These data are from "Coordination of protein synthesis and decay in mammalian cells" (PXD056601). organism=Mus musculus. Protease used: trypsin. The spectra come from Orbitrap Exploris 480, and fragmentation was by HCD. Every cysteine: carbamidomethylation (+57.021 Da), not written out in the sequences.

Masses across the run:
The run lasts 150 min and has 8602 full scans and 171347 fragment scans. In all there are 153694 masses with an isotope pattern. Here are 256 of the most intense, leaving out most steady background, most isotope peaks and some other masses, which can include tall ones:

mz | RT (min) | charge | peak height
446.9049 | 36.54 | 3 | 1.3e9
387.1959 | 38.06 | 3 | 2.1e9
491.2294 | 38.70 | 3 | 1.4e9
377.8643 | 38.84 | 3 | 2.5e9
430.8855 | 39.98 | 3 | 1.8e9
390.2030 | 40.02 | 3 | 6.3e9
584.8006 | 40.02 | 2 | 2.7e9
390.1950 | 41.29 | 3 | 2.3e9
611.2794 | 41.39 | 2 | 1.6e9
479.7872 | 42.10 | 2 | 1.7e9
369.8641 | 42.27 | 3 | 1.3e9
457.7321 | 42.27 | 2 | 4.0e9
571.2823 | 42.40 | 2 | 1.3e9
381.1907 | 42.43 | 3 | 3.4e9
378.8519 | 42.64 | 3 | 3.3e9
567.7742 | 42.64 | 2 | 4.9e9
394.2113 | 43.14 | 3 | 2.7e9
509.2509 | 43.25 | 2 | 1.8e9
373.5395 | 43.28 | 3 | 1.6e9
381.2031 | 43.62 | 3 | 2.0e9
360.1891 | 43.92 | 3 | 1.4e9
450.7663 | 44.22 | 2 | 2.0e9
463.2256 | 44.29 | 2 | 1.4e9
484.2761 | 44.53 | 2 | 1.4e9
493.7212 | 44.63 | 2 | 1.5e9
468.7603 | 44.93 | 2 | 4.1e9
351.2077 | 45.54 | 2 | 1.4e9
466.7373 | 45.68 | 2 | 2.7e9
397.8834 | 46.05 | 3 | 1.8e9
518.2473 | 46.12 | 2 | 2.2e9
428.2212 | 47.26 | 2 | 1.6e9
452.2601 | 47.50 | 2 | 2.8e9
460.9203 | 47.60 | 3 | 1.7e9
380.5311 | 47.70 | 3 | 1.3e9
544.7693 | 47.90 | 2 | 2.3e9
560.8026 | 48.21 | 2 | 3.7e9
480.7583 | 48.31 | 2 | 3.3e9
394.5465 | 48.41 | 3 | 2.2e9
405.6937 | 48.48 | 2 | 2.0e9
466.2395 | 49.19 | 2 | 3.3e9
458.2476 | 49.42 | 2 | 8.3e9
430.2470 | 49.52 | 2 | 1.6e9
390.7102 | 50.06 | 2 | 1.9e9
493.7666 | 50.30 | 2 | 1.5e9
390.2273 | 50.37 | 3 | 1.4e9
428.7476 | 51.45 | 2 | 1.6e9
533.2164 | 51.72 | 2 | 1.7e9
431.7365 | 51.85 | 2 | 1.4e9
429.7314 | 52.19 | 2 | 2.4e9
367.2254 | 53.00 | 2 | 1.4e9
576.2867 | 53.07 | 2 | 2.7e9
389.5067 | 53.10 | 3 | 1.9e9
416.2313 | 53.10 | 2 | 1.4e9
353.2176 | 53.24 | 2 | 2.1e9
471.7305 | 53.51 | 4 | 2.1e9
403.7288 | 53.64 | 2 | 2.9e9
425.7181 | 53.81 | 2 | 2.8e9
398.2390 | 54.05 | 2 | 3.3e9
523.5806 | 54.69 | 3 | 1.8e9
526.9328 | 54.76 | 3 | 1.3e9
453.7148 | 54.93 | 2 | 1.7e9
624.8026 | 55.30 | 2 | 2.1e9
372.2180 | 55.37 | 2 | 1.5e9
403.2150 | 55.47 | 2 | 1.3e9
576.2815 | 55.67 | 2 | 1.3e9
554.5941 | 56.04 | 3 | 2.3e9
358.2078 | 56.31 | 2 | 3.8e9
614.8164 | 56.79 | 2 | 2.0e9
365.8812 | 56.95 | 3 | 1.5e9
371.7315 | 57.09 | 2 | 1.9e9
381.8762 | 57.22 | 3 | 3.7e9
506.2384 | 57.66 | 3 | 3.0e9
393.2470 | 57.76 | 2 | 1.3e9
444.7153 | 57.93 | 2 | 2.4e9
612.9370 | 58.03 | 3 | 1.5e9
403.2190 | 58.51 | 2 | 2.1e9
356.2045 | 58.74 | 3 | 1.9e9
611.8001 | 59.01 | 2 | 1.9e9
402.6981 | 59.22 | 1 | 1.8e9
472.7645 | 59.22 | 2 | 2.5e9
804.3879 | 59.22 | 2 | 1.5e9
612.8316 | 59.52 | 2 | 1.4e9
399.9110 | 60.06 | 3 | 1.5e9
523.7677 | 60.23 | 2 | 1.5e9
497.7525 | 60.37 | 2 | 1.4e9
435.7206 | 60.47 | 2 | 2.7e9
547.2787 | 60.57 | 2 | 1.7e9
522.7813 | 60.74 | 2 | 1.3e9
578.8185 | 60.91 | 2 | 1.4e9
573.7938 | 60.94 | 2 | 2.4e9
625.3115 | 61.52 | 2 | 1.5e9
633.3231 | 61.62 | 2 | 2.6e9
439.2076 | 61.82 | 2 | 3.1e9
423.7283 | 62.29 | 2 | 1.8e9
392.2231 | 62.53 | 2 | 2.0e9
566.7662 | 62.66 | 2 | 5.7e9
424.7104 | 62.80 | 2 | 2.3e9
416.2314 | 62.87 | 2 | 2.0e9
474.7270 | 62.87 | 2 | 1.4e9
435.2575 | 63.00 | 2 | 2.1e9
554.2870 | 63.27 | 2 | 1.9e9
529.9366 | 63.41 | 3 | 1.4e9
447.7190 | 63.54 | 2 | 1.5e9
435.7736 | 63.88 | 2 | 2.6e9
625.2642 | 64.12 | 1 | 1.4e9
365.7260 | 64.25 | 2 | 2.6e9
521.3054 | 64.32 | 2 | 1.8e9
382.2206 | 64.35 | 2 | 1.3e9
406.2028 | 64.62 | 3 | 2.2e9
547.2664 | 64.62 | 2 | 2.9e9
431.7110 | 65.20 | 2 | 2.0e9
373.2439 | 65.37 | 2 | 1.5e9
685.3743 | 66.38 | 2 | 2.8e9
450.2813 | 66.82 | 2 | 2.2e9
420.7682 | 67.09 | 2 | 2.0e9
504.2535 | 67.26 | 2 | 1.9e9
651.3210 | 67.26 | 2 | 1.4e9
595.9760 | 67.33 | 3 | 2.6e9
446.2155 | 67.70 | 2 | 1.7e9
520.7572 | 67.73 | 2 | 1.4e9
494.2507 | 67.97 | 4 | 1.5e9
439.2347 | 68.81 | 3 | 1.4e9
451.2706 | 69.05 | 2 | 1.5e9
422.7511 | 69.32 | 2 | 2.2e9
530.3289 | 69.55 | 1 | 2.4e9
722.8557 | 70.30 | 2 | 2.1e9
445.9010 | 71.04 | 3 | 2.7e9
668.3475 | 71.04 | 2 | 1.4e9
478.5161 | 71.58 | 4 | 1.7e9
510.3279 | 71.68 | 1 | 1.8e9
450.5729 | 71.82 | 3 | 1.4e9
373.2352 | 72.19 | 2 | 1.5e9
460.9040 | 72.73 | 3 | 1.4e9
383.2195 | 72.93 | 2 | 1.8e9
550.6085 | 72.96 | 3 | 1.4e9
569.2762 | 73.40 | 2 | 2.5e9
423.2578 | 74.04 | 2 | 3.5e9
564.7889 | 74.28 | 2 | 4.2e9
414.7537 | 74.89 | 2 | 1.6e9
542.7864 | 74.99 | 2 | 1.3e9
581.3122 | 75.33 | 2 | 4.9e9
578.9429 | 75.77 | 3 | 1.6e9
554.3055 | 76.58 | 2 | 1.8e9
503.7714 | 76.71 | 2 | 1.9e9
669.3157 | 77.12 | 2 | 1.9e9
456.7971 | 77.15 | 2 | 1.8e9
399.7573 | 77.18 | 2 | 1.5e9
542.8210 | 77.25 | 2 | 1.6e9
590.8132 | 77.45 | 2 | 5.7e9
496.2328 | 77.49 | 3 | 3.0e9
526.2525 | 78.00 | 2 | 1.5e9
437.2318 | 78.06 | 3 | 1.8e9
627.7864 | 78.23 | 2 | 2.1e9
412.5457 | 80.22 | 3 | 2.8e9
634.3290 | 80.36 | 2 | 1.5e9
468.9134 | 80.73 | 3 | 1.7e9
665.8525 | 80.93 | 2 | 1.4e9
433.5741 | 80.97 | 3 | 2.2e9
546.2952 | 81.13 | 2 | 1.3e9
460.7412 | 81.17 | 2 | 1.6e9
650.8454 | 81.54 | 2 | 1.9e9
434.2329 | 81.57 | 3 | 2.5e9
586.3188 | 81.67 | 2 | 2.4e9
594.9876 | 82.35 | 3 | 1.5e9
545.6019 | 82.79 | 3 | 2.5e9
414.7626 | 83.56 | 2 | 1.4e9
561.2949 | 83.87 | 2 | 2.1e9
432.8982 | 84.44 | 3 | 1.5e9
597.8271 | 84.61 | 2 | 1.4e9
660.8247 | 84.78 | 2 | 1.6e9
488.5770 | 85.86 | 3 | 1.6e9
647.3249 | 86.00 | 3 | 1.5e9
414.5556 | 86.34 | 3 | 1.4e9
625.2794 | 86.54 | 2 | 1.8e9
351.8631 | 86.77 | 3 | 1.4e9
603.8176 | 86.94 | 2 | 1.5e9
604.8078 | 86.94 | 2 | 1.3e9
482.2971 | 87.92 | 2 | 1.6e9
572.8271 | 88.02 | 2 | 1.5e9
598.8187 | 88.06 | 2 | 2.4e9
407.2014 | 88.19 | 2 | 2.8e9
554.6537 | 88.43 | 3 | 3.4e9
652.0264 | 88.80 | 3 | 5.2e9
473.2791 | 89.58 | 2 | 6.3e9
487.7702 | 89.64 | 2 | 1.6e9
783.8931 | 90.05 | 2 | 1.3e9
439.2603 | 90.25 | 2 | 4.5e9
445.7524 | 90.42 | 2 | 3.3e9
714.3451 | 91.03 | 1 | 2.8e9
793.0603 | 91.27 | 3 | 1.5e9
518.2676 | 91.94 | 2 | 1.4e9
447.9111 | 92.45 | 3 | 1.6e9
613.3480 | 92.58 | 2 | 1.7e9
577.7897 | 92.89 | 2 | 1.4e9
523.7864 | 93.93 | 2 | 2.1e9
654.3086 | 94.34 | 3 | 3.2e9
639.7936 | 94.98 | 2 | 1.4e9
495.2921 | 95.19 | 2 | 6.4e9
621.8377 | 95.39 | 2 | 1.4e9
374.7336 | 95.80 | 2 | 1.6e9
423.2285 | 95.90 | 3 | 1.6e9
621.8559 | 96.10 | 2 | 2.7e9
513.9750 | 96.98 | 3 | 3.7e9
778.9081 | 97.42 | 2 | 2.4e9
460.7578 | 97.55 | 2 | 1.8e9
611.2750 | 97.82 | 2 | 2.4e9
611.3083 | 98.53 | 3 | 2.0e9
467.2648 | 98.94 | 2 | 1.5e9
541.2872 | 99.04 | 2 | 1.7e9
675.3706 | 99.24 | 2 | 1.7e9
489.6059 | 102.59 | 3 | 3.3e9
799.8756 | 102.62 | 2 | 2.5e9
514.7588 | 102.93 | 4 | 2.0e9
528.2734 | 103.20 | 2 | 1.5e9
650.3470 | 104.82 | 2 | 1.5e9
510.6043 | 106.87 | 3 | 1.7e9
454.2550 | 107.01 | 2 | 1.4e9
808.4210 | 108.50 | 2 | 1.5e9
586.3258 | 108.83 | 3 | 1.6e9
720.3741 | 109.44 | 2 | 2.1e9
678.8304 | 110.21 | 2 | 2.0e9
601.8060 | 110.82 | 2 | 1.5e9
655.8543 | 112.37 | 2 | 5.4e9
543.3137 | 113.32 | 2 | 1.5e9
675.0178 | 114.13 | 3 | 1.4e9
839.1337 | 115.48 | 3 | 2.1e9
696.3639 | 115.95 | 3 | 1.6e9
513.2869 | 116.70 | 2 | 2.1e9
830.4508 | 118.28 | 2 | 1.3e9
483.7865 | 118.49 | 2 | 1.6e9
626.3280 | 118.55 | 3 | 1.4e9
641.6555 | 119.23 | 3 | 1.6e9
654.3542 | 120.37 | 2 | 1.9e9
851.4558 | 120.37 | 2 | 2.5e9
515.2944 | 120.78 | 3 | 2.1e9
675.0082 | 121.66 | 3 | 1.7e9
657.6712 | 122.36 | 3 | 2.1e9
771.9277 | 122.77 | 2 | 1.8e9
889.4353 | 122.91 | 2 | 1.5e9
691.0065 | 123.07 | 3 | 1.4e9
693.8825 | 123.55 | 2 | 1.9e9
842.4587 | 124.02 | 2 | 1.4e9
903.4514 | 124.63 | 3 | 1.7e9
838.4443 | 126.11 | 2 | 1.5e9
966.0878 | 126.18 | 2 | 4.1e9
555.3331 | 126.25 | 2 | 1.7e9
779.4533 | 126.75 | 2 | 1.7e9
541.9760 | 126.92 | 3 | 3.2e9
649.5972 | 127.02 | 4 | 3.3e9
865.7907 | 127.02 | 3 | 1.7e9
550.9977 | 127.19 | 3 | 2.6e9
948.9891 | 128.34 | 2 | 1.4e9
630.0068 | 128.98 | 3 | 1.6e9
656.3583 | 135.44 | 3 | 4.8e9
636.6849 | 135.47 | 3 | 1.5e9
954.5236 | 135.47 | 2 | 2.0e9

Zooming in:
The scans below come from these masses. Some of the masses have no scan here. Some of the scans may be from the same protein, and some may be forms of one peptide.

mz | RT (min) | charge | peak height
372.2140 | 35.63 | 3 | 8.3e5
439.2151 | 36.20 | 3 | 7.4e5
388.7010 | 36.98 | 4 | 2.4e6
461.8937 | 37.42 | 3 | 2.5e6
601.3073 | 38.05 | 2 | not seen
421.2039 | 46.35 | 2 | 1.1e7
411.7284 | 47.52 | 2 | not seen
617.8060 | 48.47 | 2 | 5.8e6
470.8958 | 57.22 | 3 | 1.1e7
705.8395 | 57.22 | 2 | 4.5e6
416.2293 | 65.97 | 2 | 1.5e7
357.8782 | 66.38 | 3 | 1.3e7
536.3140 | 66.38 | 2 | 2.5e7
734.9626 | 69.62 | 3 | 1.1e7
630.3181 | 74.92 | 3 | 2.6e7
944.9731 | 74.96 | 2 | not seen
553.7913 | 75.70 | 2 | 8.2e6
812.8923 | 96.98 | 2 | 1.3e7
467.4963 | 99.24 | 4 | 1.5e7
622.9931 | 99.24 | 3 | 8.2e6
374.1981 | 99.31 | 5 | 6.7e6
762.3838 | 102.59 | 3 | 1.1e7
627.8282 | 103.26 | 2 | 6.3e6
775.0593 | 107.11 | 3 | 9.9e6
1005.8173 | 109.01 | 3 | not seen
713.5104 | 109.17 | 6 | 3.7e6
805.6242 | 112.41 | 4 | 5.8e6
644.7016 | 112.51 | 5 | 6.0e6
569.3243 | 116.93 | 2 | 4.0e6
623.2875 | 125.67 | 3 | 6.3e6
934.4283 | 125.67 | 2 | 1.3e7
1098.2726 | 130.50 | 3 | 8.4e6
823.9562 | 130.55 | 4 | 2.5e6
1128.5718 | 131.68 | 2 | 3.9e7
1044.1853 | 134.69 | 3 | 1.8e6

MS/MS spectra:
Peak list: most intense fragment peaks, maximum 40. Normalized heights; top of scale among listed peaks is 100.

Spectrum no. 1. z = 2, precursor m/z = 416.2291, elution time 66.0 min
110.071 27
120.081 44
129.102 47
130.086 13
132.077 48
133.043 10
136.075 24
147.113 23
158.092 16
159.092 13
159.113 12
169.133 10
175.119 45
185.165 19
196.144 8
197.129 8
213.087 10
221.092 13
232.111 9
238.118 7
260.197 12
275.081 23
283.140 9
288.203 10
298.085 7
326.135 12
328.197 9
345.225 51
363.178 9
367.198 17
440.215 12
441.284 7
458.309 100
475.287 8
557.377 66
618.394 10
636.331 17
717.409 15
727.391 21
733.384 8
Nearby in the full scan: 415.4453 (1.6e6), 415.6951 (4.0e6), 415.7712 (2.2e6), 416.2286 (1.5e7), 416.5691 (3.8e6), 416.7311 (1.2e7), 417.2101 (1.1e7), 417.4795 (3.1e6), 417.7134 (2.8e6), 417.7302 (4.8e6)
Candidates:
1. NCVLGLR - secure, 99%
Fragment matches: {"C(cam) immonium": 133.043, "y1-NH3": 158.092, "y1": 175.119, "b2": 275.081, "y2": 288.203, "y3-NH3": 328.197, "y3": 345.225, "y4-NH3": 441.284, "y4": 458.309, "y5": 557.377, "y6": 717.409}

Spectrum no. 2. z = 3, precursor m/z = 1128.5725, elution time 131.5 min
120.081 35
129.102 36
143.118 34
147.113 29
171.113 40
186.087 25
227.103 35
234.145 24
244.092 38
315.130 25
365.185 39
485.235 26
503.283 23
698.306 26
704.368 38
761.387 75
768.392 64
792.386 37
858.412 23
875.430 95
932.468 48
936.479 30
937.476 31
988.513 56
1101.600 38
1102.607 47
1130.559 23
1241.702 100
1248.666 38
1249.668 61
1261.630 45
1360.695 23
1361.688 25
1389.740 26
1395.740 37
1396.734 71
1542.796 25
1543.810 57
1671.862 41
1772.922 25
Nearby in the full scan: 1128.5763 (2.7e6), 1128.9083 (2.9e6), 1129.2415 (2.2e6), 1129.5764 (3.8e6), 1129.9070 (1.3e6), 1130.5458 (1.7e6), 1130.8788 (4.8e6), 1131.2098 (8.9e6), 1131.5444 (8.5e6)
Candidates:
1. KYSEFLPTMQSAQALVTQVDTLSNDIDQLK - uncertain, 60%
Fragment matches: {"F immonium": 120.081, "y1-H2O": 129.102, "y1": 147.113, "y4": 503.283, "b6": 768.392, "y8": 932.468, "y11": 1261.630, "y12": 1360.695, "y12 isotope": 1361.688}
Looks chimeric with: AVANETGAFFFLINGPEIMSK [z=2] - b2 171.113, y2 234.145, y3 365.185, b5 485.235, y6 704.368, y7 761.387, y8 875.430, y9 988.513, y10 1101.600, y11 1248.666, y12 1395.740, y13 1542.796

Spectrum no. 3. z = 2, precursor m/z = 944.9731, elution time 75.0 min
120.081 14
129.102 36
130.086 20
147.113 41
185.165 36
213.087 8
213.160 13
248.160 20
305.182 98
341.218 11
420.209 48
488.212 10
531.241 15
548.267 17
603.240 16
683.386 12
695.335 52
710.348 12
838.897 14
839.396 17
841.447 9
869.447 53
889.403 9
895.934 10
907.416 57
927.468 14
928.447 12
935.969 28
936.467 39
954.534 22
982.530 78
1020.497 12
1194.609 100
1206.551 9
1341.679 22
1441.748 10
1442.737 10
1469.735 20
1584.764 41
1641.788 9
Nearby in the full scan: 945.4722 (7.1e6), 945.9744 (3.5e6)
Candidates:
1. VIQEGRGELPDFQDGTK - secure, 99%
Fragment matches: {"F immonium": 120.081, "y1-H2O": 129.102, "y1-NH3": 130.086, "y1": 147.113, "a2": 185.165, "int PD": 213.087, "b2": 213.160, "y2": 248.160, "y3": 305.182, "b3": 341.218, "y4": 420.209, "int PDFQ": 488.212, "y5-NH3": 531.241, "y5": 548.267, "int PDFQD": 603.240, "b6": 683.386, "y6": 695.335, "y13++": 710.348, "y15++": 838.897, "y15++ isotope": 839.396, "a8": 841.447, "b8": 869.447, "y8-H2O": 889.403, "y8": 907.416, "parent-H2O++": 935.969, "parent-NH3++": 936.467, "a9": 954.534, "b9": 982.530, "y9": 1020.497, "b11": 1194.609, "b12": 1341.679, "a13": 1441.748, "b13": 1469.735, "b14": 1584.764, "b15": 1641.788}

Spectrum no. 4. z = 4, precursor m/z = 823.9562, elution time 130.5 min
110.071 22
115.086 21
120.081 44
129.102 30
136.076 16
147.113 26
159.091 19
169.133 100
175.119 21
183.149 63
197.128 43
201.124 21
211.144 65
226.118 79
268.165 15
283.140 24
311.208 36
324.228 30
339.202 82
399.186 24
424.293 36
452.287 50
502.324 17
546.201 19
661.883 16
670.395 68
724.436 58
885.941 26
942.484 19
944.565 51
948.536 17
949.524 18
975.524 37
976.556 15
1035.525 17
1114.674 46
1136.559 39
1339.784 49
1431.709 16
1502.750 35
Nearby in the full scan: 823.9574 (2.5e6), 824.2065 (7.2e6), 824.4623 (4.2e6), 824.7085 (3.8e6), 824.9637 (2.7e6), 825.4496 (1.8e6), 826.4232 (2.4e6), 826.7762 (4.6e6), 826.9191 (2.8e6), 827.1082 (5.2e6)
Candidates:
1. GAPIIPVAAKPGGPEAPETEAPQGISELIELLK - probable, 90%
Fragment matches: {"y1-H2O": 129.102, "y1": 147.113, "b3": 226.118, "int PVA": 268.165, "int PQG": 283.140, "a4": 311.208, "int PII": 324.228, "b4": 339.202, "int APET": 399.186, "a5": 424.293, "b5": 452.287, "y4": 502.324, "y12-NH3++": 661.883, "y12++": 670.395, "y8": 944.565, "y10": 1114.674, "y12": 1339.784}

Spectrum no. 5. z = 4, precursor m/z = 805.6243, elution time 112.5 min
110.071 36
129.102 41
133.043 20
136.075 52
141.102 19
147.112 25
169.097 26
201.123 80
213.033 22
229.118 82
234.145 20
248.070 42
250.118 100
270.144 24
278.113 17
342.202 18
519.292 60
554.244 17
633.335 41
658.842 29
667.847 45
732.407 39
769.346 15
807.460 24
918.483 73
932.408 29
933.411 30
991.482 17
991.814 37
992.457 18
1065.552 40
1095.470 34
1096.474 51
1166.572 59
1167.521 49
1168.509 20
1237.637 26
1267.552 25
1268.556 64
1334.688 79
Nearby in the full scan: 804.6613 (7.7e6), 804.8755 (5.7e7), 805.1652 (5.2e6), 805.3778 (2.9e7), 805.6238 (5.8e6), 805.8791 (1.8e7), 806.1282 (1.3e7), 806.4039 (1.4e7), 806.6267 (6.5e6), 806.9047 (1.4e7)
Candidates:
1. SCCDYALHVDITHWNDSVKQEVQSLSK - uncertain, 60%
Fragment matches: {"H immonium": 110.071, "y1-H2O": 129.102, "C(cam) immonium": 133.043, "Y immonium": 136.075, "y1": 147.112, "y2": 234.145, "b2": 248.070, "y8": 918.483, "y25+++": 991.482, "y25+++ isotope": 991.814}

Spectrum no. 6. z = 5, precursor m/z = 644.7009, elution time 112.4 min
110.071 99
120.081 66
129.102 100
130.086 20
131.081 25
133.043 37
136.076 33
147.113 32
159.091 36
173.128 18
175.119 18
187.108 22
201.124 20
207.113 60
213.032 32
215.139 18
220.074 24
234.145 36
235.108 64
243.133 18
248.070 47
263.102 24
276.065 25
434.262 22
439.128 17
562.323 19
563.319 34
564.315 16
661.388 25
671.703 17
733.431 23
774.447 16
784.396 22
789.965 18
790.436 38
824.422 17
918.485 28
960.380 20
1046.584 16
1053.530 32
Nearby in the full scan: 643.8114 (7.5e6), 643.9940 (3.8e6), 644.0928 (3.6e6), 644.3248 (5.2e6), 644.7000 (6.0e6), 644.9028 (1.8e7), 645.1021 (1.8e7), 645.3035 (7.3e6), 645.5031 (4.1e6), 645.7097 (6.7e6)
Candidates:
1. SCCDYALHVDITHWNDSVKQEVQSLSK - probable, 90%
Fragment matches: {"H immonium": 110.071, "y1-H2O": 129.102, "y1-NH3": 130.086, "C(cam) immonium": 133.043, "Y immonium": 136.076, "y1": 147.113, "W immonium": 159.091, "int SL-CO": 173.128, "int SV": 187.108, "int SL": 201.124, "int YA-CO": 207.113, "int IT": 215.139, "a2": 220.074, "y2": 234.145, "int YA": 235.108, "b2": 248.070, "int CD": 276.065, "y4": 434.262, "int CDY": 439.128, "y5": 562.323, "y6": 661.388, "y7": 790.436, "y14++": 824.422, "y8": 918.485, "y9": 1046.584}

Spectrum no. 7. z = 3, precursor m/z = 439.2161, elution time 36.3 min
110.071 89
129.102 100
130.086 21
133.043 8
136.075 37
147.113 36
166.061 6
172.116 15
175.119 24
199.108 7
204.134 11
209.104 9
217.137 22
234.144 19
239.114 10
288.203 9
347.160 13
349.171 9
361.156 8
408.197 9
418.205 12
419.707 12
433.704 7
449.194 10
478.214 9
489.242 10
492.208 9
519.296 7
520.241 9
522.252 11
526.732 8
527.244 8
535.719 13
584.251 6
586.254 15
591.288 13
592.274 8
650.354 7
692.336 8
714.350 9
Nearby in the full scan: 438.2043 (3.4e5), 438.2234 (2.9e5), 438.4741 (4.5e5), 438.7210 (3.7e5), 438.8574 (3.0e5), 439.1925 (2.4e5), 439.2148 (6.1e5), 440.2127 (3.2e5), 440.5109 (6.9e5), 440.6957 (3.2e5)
Candidates:
1. KHTCPTLEDSK - secure, 99%
Fragment matches: {"H immonium": 110.071, "y1-H2O": 129.102, "y1-NH3": 130.086, "C(cam) immonium": 133.043, "y1": 147.113, "y2": 234.144, "y3": 349.171, "y4": 478.214, "b4": 527.244}

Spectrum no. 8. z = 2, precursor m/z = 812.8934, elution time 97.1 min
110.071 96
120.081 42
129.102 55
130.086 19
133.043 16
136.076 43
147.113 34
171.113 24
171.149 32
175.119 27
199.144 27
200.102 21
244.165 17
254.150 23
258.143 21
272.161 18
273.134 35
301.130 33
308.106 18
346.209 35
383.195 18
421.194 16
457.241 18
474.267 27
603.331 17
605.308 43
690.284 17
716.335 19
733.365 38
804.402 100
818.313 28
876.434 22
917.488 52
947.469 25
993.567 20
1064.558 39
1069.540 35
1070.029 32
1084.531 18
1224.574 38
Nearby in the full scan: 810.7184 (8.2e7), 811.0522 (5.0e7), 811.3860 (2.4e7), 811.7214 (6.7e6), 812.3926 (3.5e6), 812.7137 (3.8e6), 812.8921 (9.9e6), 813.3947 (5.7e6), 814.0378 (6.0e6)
Candidates:
1. LGTECFLAQMQAQK - secure, 99%
Fragment matches: {"F immonium": 120.081, "y1-H2O": 129.102, "y1-NH3": 130.086, "C(cam) immonium": 133.043, "y1": 147.113, "b2": 171.113, "int AQ": 200.102, "a3": 244.165, "b3-H2O": 254.150, "y2-NH3": 258.143, "b3": 272.161, "int CF": 308.106, "y3": 346.209, "b4-H2O": 383.195, "int CFL": 421.194, "y4-NH3": 457.241, "y4": 474.267, "y5": 605.308, "y6-NH3": 716.335, "y6": 733.365, "y7": 804.402, "y8": 917.488, "y9": 1064.558}

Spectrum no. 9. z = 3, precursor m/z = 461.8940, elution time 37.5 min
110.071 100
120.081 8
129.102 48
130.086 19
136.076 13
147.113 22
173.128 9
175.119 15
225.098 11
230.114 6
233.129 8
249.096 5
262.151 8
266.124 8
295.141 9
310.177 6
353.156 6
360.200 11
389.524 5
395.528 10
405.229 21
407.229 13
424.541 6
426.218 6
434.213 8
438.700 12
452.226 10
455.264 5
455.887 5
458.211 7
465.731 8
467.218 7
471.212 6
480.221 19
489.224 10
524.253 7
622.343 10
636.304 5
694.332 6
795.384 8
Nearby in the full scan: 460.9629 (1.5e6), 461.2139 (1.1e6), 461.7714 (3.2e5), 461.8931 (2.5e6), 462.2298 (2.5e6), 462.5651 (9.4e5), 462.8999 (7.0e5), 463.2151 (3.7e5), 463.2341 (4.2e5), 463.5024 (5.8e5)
Candidates:
1. HQSVHTGETPYK - secure, 99%
Fragment matches: {"H immonium": 110.071, "y1-H2O": 129.102, "y1-NH3": 130.086, "Y immonium": 136.076, "y1": 147.113, "b2-NH3": 249.096, "b2": 266.124, "b5++": 295.141, "y2": 310.177, "b3": 353.156, "y3": 407.229, "b4-H2O": 434.213, "b8++": 438.700, "b4": 452.226, "parent-H2O+++": 455.887, "y8-NH3++": 458.211, "b9-H2O++": 480.221, "b9++": 489.224, "y6": 694.332, "y7": 795.384}

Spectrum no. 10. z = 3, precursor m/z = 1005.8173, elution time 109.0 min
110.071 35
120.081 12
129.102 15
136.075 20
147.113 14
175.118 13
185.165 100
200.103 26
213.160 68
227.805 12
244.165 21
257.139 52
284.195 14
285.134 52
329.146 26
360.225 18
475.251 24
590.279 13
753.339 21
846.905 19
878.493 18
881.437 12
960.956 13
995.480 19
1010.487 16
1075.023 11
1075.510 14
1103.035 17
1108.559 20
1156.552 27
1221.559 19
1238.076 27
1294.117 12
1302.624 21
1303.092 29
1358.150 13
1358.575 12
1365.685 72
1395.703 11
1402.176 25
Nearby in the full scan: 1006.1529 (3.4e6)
Candidates:
1. LVAQEYYEVLDHCSSILNKYDDNVK - secure, 99%
Fragment matches: {"H immonium": 110.071, "y1-H2O": 129.102, "Y immonium": 136.075, "y1": 147.113, "a2": 185.165, "int AQ": 200.103, "b2": 213.160, "b3": 284.195, "int AQE": 329.146, "y3": 360.225, "y4": 475.251, "y5": 590.279, "y6": 753.339, "y14++": 846.905, "y7": 881.437, "y16++": 960.956, "y8": 995.480, "y17++": 1010.487, "y18++": 1075.023, "y9": 1108.559, "y19++": 1156.552, "y20++": 1238.076, "y12": 1395.703}

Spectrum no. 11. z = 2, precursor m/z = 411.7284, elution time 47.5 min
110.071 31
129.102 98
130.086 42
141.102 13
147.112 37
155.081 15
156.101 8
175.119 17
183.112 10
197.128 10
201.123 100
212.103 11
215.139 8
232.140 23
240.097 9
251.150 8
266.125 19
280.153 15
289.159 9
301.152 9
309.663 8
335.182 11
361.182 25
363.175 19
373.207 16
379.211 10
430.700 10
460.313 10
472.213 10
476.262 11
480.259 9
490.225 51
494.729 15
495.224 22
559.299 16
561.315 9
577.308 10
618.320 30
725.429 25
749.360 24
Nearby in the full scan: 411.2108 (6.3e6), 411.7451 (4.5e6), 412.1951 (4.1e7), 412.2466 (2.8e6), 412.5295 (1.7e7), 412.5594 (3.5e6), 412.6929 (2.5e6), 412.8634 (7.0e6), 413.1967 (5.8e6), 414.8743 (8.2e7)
Candidates: no peptide assigned

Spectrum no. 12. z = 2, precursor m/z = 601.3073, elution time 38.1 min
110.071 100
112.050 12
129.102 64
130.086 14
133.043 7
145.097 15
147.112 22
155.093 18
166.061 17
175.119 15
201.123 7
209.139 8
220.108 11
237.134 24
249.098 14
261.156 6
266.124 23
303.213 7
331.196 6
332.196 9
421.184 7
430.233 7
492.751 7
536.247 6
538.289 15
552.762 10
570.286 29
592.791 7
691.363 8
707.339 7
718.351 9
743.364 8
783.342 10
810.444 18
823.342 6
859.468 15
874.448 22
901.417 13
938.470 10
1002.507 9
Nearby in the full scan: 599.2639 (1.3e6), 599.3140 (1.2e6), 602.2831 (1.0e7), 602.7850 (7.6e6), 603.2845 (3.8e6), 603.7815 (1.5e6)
Candidates:
1. EVNPAATTDKR - favoured, 80%
2. DLEAQIEAANK - outside chance, 5%
More than one sequence is compatible with the scan.
Fragment matches (top candidate): {"y1": 175.119, "a2": 201.123, "y2": 303.213, "y8++": 430.233, "parent-NH3++": 592.791, "y6": 691.363, "y8": 859.468}

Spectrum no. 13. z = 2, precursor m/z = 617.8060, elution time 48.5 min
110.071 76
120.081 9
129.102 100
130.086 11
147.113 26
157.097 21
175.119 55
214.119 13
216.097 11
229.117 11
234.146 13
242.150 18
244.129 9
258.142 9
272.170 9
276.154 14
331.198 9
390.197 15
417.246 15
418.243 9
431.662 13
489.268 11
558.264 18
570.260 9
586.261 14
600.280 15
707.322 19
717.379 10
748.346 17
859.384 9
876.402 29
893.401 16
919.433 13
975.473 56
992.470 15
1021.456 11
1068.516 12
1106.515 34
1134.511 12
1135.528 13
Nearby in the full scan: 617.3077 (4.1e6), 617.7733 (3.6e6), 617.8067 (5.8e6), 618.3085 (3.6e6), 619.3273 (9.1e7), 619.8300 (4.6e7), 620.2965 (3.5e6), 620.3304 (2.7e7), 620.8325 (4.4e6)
Candidates:
1. KMVQESDLER - secure, 99%
Fragment matches: {"y1": 175.119, "y3": 417.246, "y6": 748.346, "y7-NH3": 859.384, "y7": 876.402, "y8": 975.473, "y9": 1106.515}
Looks chimeric with: VGGTSDVEVNEK [z=2] - y1 147.113, b2 157.097, b3 214.119, y2 276.154, y3 390.197, y4 489.268, y6 717.379, y8 919.433

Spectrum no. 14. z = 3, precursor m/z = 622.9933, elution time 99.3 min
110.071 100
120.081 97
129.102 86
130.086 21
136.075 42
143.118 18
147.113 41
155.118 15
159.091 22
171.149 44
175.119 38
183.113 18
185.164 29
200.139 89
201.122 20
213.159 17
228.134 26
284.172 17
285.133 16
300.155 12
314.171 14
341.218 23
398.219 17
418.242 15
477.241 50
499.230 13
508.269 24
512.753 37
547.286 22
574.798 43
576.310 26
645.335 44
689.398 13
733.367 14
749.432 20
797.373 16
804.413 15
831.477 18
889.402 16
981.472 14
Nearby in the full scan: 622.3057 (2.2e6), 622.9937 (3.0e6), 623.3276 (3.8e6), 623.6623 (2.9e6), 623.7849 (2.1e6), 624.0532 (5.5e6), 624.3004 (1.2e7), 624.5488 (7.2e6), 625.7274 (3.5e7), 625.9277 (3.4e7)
Candidates:
1. NIFHLFHDVVPTYHK - probable, 90%
Fragment matches: {"H immonium": 110.071, "F immonium": 120.081, "y1-H2O": 129.102, "y1-NH3": 130.086, "Y immonium": 136.075, "y1": 147.113, "a2": 200.139, "b2": 228.134, "y2": 284.172, "int FH": 285.133, "int DVV": 314.171, "int IFH": 398.219, "int FHDV": 499.230, "b8++": 512.753, "y13+++": 547.286, "y5": 645.335}

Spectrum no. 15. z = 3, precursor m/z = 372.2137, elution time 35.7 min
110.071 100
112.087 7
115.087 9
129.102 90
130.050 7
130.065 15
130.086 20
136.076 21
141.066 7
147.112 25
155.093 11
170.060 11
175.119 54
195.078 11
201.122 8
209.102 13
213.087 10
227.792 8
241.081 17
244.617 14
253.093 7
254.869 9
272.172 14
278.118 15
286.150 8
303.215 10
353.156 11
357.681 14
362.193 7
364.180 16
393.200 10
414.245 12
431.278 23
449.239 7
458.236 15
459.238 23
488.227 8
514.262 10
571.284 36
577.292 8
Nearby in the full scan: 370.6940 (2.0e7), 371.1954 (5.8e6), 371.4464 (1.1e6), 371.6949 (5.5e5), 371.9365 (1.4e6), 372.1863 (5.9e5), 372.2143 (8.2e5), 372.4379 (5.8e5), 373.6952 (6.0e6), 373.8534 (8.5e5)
Candidates:
1. LREDGIQKR - secure, 99%
Fragment matches: {"R-NH3 immonium": 112.087, "y1": 175.119, "b5++": 286.150, "y2": 303.215, "y3-NH3": 414.245, "y3": 431.278, "b4": 514.262, "b5": 571.284}

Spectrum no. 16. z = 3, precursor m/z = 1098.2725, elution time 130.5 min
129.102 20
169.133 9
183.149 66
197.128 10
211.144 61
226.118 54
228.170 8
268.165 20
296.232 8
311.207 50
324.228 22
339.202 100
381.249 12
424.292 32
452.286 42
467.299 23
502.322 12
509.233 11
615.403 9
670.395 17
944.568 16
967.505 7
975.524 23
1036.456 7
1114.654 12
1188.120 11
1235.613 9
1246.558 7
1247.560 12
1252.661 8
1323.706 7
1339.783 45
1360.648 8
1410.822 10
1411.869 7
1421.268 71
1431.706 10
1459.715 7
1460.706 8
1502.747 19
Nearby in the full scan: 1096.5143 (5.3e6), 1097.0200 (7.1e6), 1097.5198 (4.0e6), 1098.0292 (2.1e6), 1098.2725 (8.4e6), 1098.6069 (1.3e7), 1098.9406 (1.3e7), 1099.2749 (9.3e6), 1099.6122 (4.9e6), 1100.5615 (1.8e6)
The same neutral mass as scan 4, in a different charge state and at about the same time. Shared peaks include scan 4's b3, b4, b5, y4, y8, y12 and y12++.
Candidates:
1. GAPIIPVAAKPGGPEAPETEAPQGISELIELLK - probable, 90%
Fragment matches: {"y1-H2O": 129.102, "int PV-CO": 169.133, "int PI-CO": 183.149, "int PV": 197.128, "int PI": 211.144, "b3": 226.118, "int PVA": 268.165, "a4": 311.207, "int PII": 324.228, "b4": 339.202, "int IPVA": 381.249, "a5": 424.292, "b5": 452.286, "int PVAAK": 467.299, "y4": 502.322, "int PGGPEA": 509.233, "y5": 615.403, "y12++": 670.395, "y8": 944.568, "y23++": 1188.120, "y12": 1339.783, "y13": 1410.822, "y28++": 1421.268}

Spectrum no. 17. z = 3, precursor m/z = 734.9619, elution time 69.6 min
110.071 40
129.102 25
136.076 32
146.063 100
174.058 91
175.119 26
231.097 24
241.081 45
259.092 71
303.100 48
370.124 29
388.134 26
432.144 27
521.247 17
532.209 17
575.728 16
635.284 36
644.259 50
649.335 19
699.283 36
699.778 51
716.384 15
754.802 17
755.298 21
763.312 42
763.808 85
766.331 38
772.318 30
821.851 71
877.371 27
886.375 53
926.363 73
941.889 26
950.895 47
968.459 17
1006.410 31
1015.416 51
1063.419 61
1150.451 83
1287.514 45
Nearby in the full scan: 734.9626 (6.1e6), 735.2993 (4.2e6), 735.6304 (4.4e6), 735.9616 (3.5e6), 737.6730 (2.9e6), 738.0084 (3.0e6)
Candidates:
1. [Acetyl]-MEEEVQQHSHCMNCVSR - secure, 99%
Fragment matches: {"H immonium": 110.071, "a1": 146.063, "b1": 174.058, "y1": 175.119, "int EE-CO": 231.097, "int EE-H2O": 241.081, "int EE": 259.092, "b2": 303.100, "int EEE-H2O": 370.124, "int EEE": 388.134, "b3": 432.144, "y4": 521.247, "y8++": 532.209, "y9++": 575.728, "y10++": 644.259, "y11-H2O++": 699.283, "y11-NH3++": 699.778, "y12-H2O++": 763.312, "y12-NH3++": 763.808, "y6": 766.331, "y12++": 772.318, "y13++": 821.851, "y14-H2O++": 877.371, "y14++": 886.375, "y7": 926.363, "y15-H2O++": 941.889, "y15++": 950.895, "y16-H2O++": 1006.410, "y16++": 1015.416, "y8": 1063.419, "y9": 1150.451, "y10": 1287.514}

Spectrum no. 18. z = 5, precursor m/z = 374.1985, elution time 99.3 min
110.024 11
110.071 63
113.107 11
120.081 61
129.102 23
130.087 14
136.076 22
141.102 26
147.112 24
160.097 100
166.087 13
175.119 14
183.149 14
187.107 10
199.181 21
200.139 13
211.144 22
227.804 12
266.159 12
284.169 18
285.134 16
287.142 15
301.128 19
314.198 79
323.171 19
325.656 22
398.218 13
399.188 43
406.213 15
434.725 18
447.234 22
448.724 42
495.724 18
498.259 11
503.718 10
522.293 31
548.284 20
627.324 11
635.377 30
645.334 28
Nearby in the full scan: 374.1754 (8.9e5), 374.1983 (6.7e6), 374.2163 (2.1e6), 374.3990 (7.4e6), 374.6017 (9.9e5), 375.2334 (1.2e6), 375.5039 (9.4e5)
The same neutral mass as scan 14, in a different charge state and at about the same time. Shared peaks include scan 14's y1, y2 and y5.
Candidates:
1. NIFHLFHDVVPTYHK - probable, 90%
Fragment matches: {"H immonium": 110.071, "F immonium": 120.081, "y1-H2O": 129.102, "y1-NH3": 130.087, "Y immonium": 136.076, "y1": 147.112, "a2": 200.139, "y2-H2O": 266.159, "y2": 284.169, "y5++": 323.171, "int IFH": 398.218, "y3": 447.234, "y12+++": 498.259, "y4": 548.284, "y5-H2O": 627.324, "y5": 645.334}

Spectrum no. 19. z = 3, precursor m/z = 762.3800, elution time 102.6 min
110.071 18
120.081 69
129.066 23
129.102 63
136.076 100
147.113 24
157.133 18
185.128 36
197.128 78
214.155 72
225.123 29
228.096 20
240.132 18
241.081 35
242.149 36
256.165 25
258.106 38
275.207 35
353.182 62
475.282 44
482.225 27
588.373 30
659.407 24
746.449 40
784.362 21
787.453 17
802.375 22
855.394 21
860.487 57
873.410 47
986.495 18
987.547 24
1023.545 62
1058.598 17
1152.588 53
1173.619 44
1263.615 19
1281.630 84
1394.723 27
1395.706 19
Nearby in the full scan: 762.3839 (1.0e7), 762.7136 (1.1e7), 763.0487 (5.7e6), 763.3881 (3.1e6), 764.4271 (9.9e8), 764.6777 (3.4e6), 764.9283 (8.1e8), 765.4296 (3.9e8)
Candidates:
1. QLQEFSSAIEEYNSALAEKK - secure, 99%
Fragment matches: {"F immonium": 120.081, "y1-H2O": 129.102, "Y immonium": 136.076, "y1": 147.113, "int AI-CO": 157.133, "int AI": 185.128, "a2": 214.155, "b2-NH3": 225.123, "b2": 242.149, "int ALA": 256.165, "int QE": 258.106, "y2": 275.207, "b3-NH3": 353.182, "y4": 475.282, "b4-NH3": 482.225, "y5": 588.373, "y6": 659.407, "b7-H2O": 802.375, "y8": 860.487, "b8-H2O": 873.410, "b9-H2O": 986.495, "y9": 1023.545, "y10": 1152.588, "y11-H2O": 1263.615, "y11": 1281.630, "y12": 1394.723}

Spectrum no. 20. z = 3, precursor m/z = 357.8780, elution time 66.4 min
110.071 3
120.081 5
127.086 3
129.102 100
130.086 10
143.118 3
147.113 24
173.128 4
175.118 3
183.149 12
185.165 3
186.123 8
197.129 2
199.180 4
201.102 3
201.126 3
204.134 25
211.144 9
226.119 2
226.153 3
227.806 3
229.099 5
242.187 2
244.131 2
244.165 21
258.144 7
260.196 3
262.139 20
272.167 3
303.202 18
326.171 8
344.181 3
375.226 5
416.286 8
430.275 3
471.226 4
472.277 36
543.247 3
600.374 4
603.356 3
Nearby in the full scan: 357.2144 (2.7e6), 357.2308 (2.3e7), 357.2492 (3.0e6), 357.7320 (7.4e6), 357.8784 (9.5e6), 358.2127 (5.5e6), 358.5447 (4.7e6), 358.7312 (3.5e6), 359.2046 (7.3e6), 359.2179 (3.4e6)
Candidates:
1. GKPMELIVGK - secure, 99%
Fragment matches: {"y1-H2O": 129.102, "y1-NH3": 130.086, "y1": 147.113, "b2": 186.123, "y2": 204.134, "y3": 303.202, "y4": 416.286, "int PMEL": 471.226}

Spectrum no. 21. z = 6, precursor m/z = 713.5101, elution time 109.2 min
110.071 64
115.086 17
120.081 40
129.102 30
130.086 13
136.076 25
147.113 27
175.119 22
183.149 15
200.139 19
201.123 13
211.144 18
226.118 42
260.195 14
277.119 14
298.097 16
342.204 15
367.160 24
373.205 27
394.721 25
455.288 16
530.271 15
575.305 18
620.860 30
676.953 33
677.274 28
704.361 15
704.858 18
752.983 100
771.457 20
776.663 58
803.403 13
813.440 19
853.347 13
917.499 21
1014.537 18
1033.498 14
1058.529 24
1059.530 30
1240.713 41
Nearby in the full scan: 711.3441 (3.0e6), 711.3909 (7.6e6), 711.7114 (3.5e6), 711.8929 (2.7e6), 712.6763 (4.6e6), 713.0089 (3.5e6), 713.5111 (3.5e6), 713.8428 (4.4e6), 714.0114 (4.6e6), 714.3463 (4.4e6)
Candidates:
1. HCCGIAQMHEHSSLGHADLDALQQNPQPLIFHIEMLK - probable, 90%
Fragment matches: {"H immonium": 110.071, "F immonium": 120.081, "y1-H2O": 129.102, "y1-NH3": 130.086, "y1": 147.113, "int PL-CO": 183.149, "int SL": 201.123, "int PL": 211.144, "int PQ": 226.118, "y2": 260.195, "b2": 298.097, "y10++": 620.860, "b18+++": 676.953, "b20+++": 752.983, "b21+++": 776.663, "b15++": 853.347, "y7": 917.499, "y10": 1240.713}

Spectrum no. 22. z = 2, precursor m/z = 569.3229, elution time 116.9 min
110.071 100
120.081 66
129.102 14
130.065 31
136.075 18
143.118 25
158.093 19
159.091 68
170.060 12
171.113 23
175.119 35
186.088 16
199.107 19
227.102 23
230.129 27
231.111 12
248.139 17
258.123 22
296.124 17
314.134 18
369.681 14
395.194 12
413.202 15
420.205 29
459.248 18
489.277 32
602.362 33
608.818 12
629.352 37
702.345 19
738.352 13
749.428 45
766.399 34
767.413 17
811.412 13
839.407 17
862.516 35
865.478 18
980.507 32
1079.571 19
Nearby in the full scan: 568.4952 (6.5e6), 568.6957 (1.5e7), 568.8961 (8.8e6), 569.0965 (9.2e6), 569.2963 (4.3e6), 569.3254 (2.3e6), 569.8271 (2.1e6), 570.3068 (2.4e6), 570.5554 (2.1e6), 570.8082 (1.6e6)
Candidates:
1. QFLFLSINR - secure, 99%
Fragment matches: {"F immonium": 120.081, "y1-NH3": 158.093, "y1": 175.119, "a2": 248.139, "b2-H2O": 258.123, "y4": 489.277, "y5": 602.362, "y6": 749.428, "y7": 862.516}

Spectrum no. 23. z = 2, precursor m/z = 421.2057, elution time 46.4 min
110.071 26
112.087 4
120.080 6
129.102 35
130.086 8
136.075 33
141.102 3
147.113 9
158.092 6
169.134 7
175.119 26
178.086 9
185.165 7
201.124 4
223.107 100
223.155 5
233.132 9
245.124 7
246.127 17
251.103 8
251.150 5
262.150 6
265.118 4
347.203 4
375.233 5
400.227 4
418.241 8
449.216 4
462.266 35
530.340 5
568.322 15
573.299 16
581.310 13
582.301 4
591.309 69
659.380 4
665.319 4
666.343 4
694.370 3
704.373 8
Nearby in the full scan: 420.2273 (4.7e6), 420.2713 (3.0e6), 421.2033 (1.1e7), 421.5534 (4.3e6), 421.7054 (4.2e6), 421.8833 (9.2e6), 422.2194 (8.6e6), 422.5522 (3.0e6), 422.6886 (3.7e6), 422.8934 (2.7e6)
Candidates:
1. SYESLSR - secure, 99%
Fragment matches: {"R-NH3 immonium": 112.087, "Y immonium": 136.075, "y1-NH3": 158.092, "y1": 175.119, "int SL": 201.124, "a2": 223.107, "y2-NH3": 245.124, "b2": 251.103, "y2": 262.150, "y3": 375.233, "y4": 462.266, "y5-H2O": 573.299, "y5": 591.309}

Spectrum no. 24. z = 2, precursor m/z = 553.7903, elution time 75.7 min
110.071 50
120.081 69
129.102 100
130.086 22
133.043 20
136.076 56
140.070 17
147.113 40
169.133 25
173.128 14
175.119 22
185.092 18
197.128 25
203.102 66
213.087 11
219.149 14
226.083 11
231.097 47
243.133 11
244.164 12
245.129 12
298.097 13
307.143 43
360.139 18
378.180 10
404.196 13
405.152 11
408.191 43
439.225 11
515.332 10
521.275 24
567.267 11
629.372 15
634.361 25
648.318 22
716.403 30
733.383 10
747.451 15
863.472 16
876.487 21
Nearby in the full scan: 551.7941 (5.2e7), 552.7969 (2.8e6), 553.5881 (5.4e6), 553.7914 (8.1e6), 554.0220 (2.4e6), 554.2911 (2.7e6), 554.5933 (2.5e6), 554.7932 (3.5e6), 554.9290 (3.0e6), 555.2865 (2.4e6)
Candidates:
1. TEELLLTCK - secure, 99%
Fragment matches: {"y1-H2O": 129.102, "y1-NH3": 130.086, "C(cam) immonium": 133.043, "y1": 147.113, "a2": 203.102, "b2-H2O": 213.087, "b2": 231.097, "y2": 307.143, "b3": 360.139, "y3": 408.191, "y4": 521.275, "y5": 634.361, "y7": 876.487}
Looks chimeric with: ENFSNINLR [z=2] - y1 175.119, y4 515.332, y5 629.372, y6 716.403, y7 863.472

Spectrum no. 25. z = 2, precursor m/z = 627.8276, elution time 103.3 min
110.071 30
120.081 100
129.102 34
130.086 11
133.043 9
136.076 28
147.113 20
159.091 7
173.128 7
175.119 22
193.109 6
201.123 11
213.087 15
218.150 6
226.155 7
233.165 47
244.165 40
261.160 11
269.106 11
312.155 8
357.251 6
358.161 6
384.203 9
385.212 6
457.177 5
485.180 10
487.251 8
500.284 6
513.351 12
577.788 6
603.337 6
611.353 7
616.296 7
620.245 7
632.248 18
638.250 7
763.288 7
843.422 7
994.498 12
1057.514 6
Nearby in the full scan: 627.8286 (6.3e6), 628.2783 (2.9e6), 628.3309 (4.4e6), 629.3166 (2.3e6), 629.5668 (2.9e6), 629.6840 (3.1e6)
Candidates:
1. FLSNSWYIPK - probable, 90%
Fragment matches: {"F immonium": 120.081, "y1-H2O": 129.102, "y1-NH3": 130.086, "Y immonium": 136.076, "y1": 147.113, "W immonium": 159.091, "int LS-CO": 173.128, "int LS": 201.123, "y2-H2O": 226.155, "a2": 233.165, "y2": 244.165, "b2": 261.160, "y3": 357.251, "y8": 994.498}
Looks chimeric with: HMSEFMECNLDELVK [z=3] - b2 269.106, b4 485.180, y5 603.337, b5 632.248, b6 763.288

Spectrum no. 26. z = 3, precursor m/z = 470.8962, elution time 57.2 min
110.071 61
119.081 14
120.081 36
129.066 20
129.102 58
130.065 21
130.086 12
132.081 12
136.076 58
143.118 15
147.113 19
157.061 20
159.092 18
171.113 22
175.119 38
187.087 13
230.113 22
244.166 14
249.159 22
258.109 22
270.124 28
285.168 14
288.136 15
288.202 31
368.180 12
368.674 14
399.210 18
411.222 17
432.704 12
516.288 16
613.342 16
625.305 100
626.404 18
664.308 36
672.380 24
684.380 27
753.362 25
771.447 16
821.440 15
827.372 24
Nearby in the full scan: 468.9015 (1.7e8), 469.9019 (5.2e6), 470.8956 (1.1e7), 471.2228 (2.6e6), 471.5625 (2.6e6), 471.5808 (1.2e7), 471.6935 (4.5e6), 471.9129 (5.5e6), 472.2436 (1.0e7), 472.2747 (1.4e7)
Candidates:
1. EWLTQQPEHSR - probable, 90%
Fragment matches: {"H immonium": 110.071, "W immonium": 159.092, "y1": 175.119, "a2": 288.136, "y6-H2O++": 368.180, "y6-NH3++": 368.674, "y3": 399.210, "y7-NH3++": 432.704, "y5": 625.305, "y6": 753.362}

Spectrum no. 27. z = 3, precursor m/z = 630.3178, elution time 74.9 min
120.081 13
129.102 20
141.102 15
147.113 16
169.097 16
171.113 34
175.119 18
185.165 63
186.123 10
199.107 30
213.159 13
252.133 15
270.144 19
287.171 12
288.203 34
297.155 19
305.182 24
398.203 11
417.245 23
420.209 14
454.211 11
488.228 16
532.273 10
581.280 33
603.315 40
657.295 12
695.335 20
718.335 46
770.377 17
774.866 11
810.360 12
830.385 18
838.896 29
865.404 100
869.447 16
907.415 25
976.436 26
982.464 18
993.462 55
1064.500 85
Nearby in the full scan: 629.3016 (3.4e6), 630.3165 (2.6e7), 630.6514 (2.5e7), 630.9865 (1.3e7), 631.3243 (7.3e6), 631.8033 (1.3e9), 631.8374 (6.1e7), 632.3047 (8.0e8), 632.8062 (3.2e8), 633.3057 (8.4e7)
Same neutral mass as scan 3, at another charge and at about the same time. The peaks in common include that scan's b2, b8, y1, y3, y4, y6, y8 and y15++.
Candidates:
1. VIQEGRGELPDFQDGTK - secure, 99%
Fragment matches: {"F immonium": 120.081, "y1-H2O": 129.102, "y1": 147.113, "a2": 185.165, "b2": 213.159, "y3-H2O": 287.171, "y3": 305.182, "y4": 420.209, "y8++": 454.211, "y6": 695.335, "y14++": 774.866, "y7": 810.360, "y15-NH3++": 830.385, "y15++": 838.896, "b8": 869.447, "y8": 907.415}

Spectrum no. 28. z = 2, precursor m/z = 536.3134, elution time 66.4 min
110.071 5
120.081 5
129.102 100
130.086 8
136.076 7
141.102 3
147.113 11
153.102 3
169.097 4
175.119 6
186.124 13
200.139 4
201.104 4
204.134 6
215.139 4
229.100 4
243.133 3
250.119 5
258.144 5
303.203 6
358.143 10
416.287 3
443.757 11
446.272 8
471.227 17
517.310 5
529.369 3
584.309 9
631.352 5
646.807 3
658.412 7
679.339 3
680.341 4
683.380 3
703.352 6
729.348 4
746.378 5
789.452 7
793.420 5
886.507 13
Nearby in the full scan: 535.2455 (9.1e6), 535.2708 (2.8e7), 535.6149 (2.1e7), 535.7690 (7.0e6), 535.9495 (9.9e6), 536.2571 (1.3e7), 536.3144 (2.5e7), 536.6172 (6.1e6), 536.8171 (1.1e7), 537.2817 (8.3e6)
Same neutral mass as scan 20, in a different charge state and at about the same time. Recurring here: scan 20's b2, y1, y2, y3 and y4.
Candidates:
1. GKPMELIVGK - secure, 99%
Fragment matches: {"y1-H2O": 129.102, "y1-NH3": 130.086, "y1": 147.113, "b2-NH3": 169.097, "b2": 186.124, "y2": 204.134, "y3": 303.203, "int PME": 358.143, "y4": 416.287, "y8++": 443.757, "int PMEL": 471.227, "y5": 529.369, "int PMELI": 584.309, "y6": 658.412, "int PMELIV": 683.380, "y7": 789.452, "y8": 886.507}

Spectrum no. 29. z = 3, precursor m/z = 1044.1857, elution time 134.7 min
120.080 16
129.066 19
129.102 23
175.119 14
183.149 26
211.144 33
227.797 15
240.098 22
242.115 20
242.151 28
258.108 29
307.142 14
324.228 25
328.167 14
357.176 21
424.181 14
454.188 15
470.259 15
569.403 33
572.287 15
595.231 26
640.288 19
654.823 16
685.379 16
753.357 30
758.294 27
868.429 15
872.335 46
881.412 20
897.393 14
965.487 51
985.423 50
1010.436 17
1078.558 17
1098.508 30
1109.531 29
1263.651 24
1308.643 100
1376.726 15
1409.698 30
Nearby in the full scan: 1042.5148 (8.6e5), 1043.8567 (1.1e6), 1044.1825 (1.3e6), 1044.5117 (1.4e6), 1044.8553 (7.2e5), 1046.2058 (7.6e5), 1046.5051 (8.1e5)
Candidates:
1. EQPGSPDWIQLDLQITPLLLNYCQCK via the M+1 peak - probable, 90%
Fragment matches: {"y1-H2O": 129.102, "b2-H2O": 240.098, "int PGS": 242.115, "b2": 258.108, "y2": 307.142, "int PLL": 324.228, "int QLD": 357.176, "int IQLD": 470.259, "y4": 595.231, "y10++": 654.823, "y5": 758.294, "y6": 872.335, "y7": 985.423, "y8": 1098.508, "y10": 1308.643, "y11": 1409.698}

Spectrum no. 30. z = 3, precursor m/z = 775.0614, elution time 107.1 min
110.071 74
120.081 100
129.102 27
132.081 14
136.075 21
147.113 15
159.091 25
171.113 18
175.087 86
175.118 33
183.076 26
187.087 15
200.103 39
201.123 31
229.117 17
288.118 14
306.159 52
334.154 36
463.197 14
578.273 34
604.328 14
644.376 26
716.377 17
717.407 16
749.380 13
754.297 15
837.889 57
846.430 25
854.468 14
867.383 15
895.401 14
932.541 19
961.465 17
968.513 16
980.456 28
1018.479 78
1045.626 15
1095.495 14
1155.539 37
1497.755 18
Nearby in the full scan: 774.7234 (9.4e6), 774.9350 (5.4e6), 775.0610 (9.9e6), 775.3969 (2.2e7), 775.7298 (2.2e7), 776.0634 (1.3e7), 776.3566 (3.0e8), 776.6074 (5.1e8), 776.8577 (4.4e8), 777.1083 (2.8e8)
Candidates: not identified

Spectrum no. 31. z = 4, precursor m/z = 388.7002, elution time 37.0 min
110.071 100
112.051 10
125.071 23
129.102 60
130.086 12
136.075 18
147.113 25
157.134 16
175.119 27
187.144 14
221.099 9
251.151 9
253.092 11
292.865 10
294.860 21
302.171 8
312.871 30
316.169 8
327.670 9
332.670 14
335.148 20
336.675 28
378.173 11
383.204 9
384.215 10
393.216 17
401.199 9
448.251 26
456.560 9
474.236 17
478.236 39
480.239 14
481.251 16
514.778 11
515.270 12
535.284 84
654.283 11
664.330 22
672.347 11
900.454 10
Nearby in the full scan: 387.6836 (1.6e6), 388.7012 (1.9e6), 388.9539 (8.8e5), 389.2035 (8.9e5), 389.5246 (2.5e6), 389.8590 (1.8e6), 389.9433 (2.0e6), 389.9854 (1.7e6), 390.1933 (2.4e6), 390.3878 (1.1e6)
Candidates:
1. LASDHKDIHSSVSR - secure, 99%
Fragment matches: {"H immonium": 110.071, "a2": 157.134, "y1": 175.119, "int IH": 251.151, "int DH": 253.092, "y6-H2O++": 327.670, "y6++": 336.675, "y7-H2O++": 384.215, "y7++": 393.216, "y4": 448.251, "y12+++": 456.560, "y13+++": 480.239, "y9++": 514.778, "y5": 535.284, "y6": 672.347, "y8": 900.454}

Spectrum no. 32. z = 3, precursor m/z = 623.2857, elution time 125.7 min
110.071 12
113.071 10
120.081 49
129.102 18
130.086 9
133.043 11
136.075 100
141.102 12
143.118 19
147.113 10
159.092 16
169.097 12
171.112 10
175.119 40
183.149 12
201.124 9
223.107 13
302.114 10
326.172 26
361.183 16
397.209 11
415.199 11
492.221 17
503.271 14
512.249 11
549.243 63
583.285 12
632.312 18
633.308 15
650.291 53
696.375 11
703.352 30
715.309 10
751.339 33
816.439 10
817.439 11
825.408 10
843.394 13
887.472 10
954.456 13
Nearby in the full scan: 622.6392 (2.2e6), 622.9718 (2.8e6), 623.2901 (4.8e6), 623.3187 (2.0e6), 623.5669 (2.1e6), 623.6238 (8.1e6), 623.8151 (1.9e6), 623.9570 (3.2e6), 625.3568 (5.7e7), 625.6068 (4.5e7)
Candidates:
1. APIDWIEEYTTGMADR - secure, 99%
Fragment matches: {"Y immonium": 136.075, "a2": 141.102, "W immonium": 159.092, "b2": 169.097, "y1": 175.119, "int DW": 302.114, "int PID": 326.172, "y3": 361.183, "b4": 397.209, "int IDW": 415.199, "y4": 492.221, "int PIDW": 512.249, "y5": 549.243, "b5": 583.285, "y6": 650.291, "b6": 696.375, "y7": 751.339, "b7": 825.408, "b8": 954.456}

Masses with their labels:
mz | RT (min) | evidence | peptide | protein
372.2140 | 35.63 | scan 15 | LREDGIQKR | Aip
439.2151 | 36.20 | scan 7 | KHTCPTLEDSK | Znf568
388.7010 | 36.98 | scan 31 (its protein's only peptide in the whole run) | LASDHKDIHSSVSR | Rmnd5a (or a close relative) (rests on one peptide)
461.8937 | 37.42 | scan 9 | HQSVHTGETPYK | Znf568
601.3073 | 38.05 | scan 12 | EVNPAATTDKR (uncertain) | Rassf5, if the peptide is right
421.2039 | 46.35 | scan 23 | SYESLSR | Fbxo30
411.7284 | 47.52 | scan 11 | not assigned | -
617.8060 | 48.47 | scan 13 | KMVQESDLER | Alg2
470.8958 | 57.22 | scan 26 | EWLTQQPEHSR | Supv3l1
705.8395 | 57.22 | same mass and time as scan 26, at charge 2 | EWLTQQPEHSR | Supv3l1
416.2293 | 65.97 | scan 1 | NCVLGLR | Fbxo30
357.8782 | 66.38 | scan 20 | GKPMELIVGK | Aip
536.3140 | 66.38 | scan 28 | GKPMELIVGK | Aip
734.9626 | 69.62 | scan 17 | [Acetyl]-MEEEVQQHSHCMNCVSR | Fbxo30
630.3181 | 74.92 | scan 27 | VIQEGRGELPDFQDGTK | Aip
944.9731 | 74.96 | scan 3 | VIQEGRGELPDFQDGTK | Aip
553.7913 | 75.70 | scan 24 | TEELLLTCK | Rpusd4
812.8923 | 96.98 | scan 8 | LGTECFLAQMQAQK | Zw10
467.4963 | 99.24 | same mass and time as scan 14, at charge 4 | NIFHLFHDVVPTYHK | Zw10
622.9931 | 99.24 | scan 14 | NIFHLFHDVVPTYHK | Zw10
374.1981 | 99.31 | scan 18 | NIFHLFHDVVPTYHK | Zw10
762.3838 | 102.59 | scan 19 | QLQEFSSAIEEYNSALAEKK | Zw10
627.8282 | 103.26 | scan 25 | FLSNSWYIPK | Fbxo30
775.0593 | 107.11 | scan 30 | not assigned | -
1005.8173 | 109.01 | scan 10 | LVAQEYYEVLDHCSSILNKYDDNVK | Aip
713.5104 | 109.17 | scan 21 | HCCGIAQMHEHSSLGHADLDALQQNPQPLIFHIEMLK | Aip
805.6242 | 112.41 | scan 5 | SCCDYALHVDITHWNDSVKQEVQSLSK (uncertain) | Dpysl3, if the peptide is right
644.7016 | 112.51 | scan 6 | SCCDYALHVDITHWNDSVKQEVQSLSK | Dpysl3
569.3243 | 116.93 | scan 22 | QFLFLSINR | Alg2
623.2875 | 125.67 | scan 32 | APIDWIEEYTTGMADR | Alg2
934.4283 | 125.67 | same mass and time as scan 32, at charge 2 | APIDWIEEYTTGMADR | Alg2
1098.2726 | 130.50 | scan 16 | GAPIIPVAAKPGGPEAPETEAPQGISELIELLK | Eefsec
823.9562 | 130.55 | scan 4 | GAPIIPVAAKPGGPEAPETEAPQGISELIELLK | Eefsec
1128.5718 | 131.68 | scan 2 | KYSEFLPTMQSAQALVTQVDTLSNDIDQLK (uncertain) | Zw10, if the peptide is right
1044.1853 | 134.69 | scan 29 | EQPGSPDWIQLDLQITPLLLNYCQCK via the M+1 peak | Aip

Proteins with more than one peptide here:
- Scans 1, 17, 23 and 25: 4 peptides of F-box only protein 30 (Fbxo30, Q8BJL1). These scans cover residues 1-17, 107-113, 393-402 and 604-610 of its 746 residues.
- Scans 3, 10, 15, 20, 21, 27, 28 and 29: 6 peptides of AH receptor-interacting protein (Aip, O08915). These scans cover residues 8-33, 57-66, 120-156 and 216-266 of its 330 residues.
- Scans 7 and 9: 2 peptides of Zinc finger protein 568 (Znf568, E9PYI1). These scans cover residues 219-229 and 521-532 of its 671 residues.
- Scans 8, 14, 18 and 19: 3 peptides of Centromere/kinetochore protein zw10 homolog (Zw10, O54692). These scans cover residues 111-130, 514-528 and 584-597 of its 779 residues. Scan 2 may belong here too.
- Scans 13, 22 and 32: 3 peptides of Alpha-1,3/1,6-mannosyltransferase ALG2 (Alg2, Q9DBE8). These scans cover residues 157-172, 225-233 and 286-295 of its 415 residues.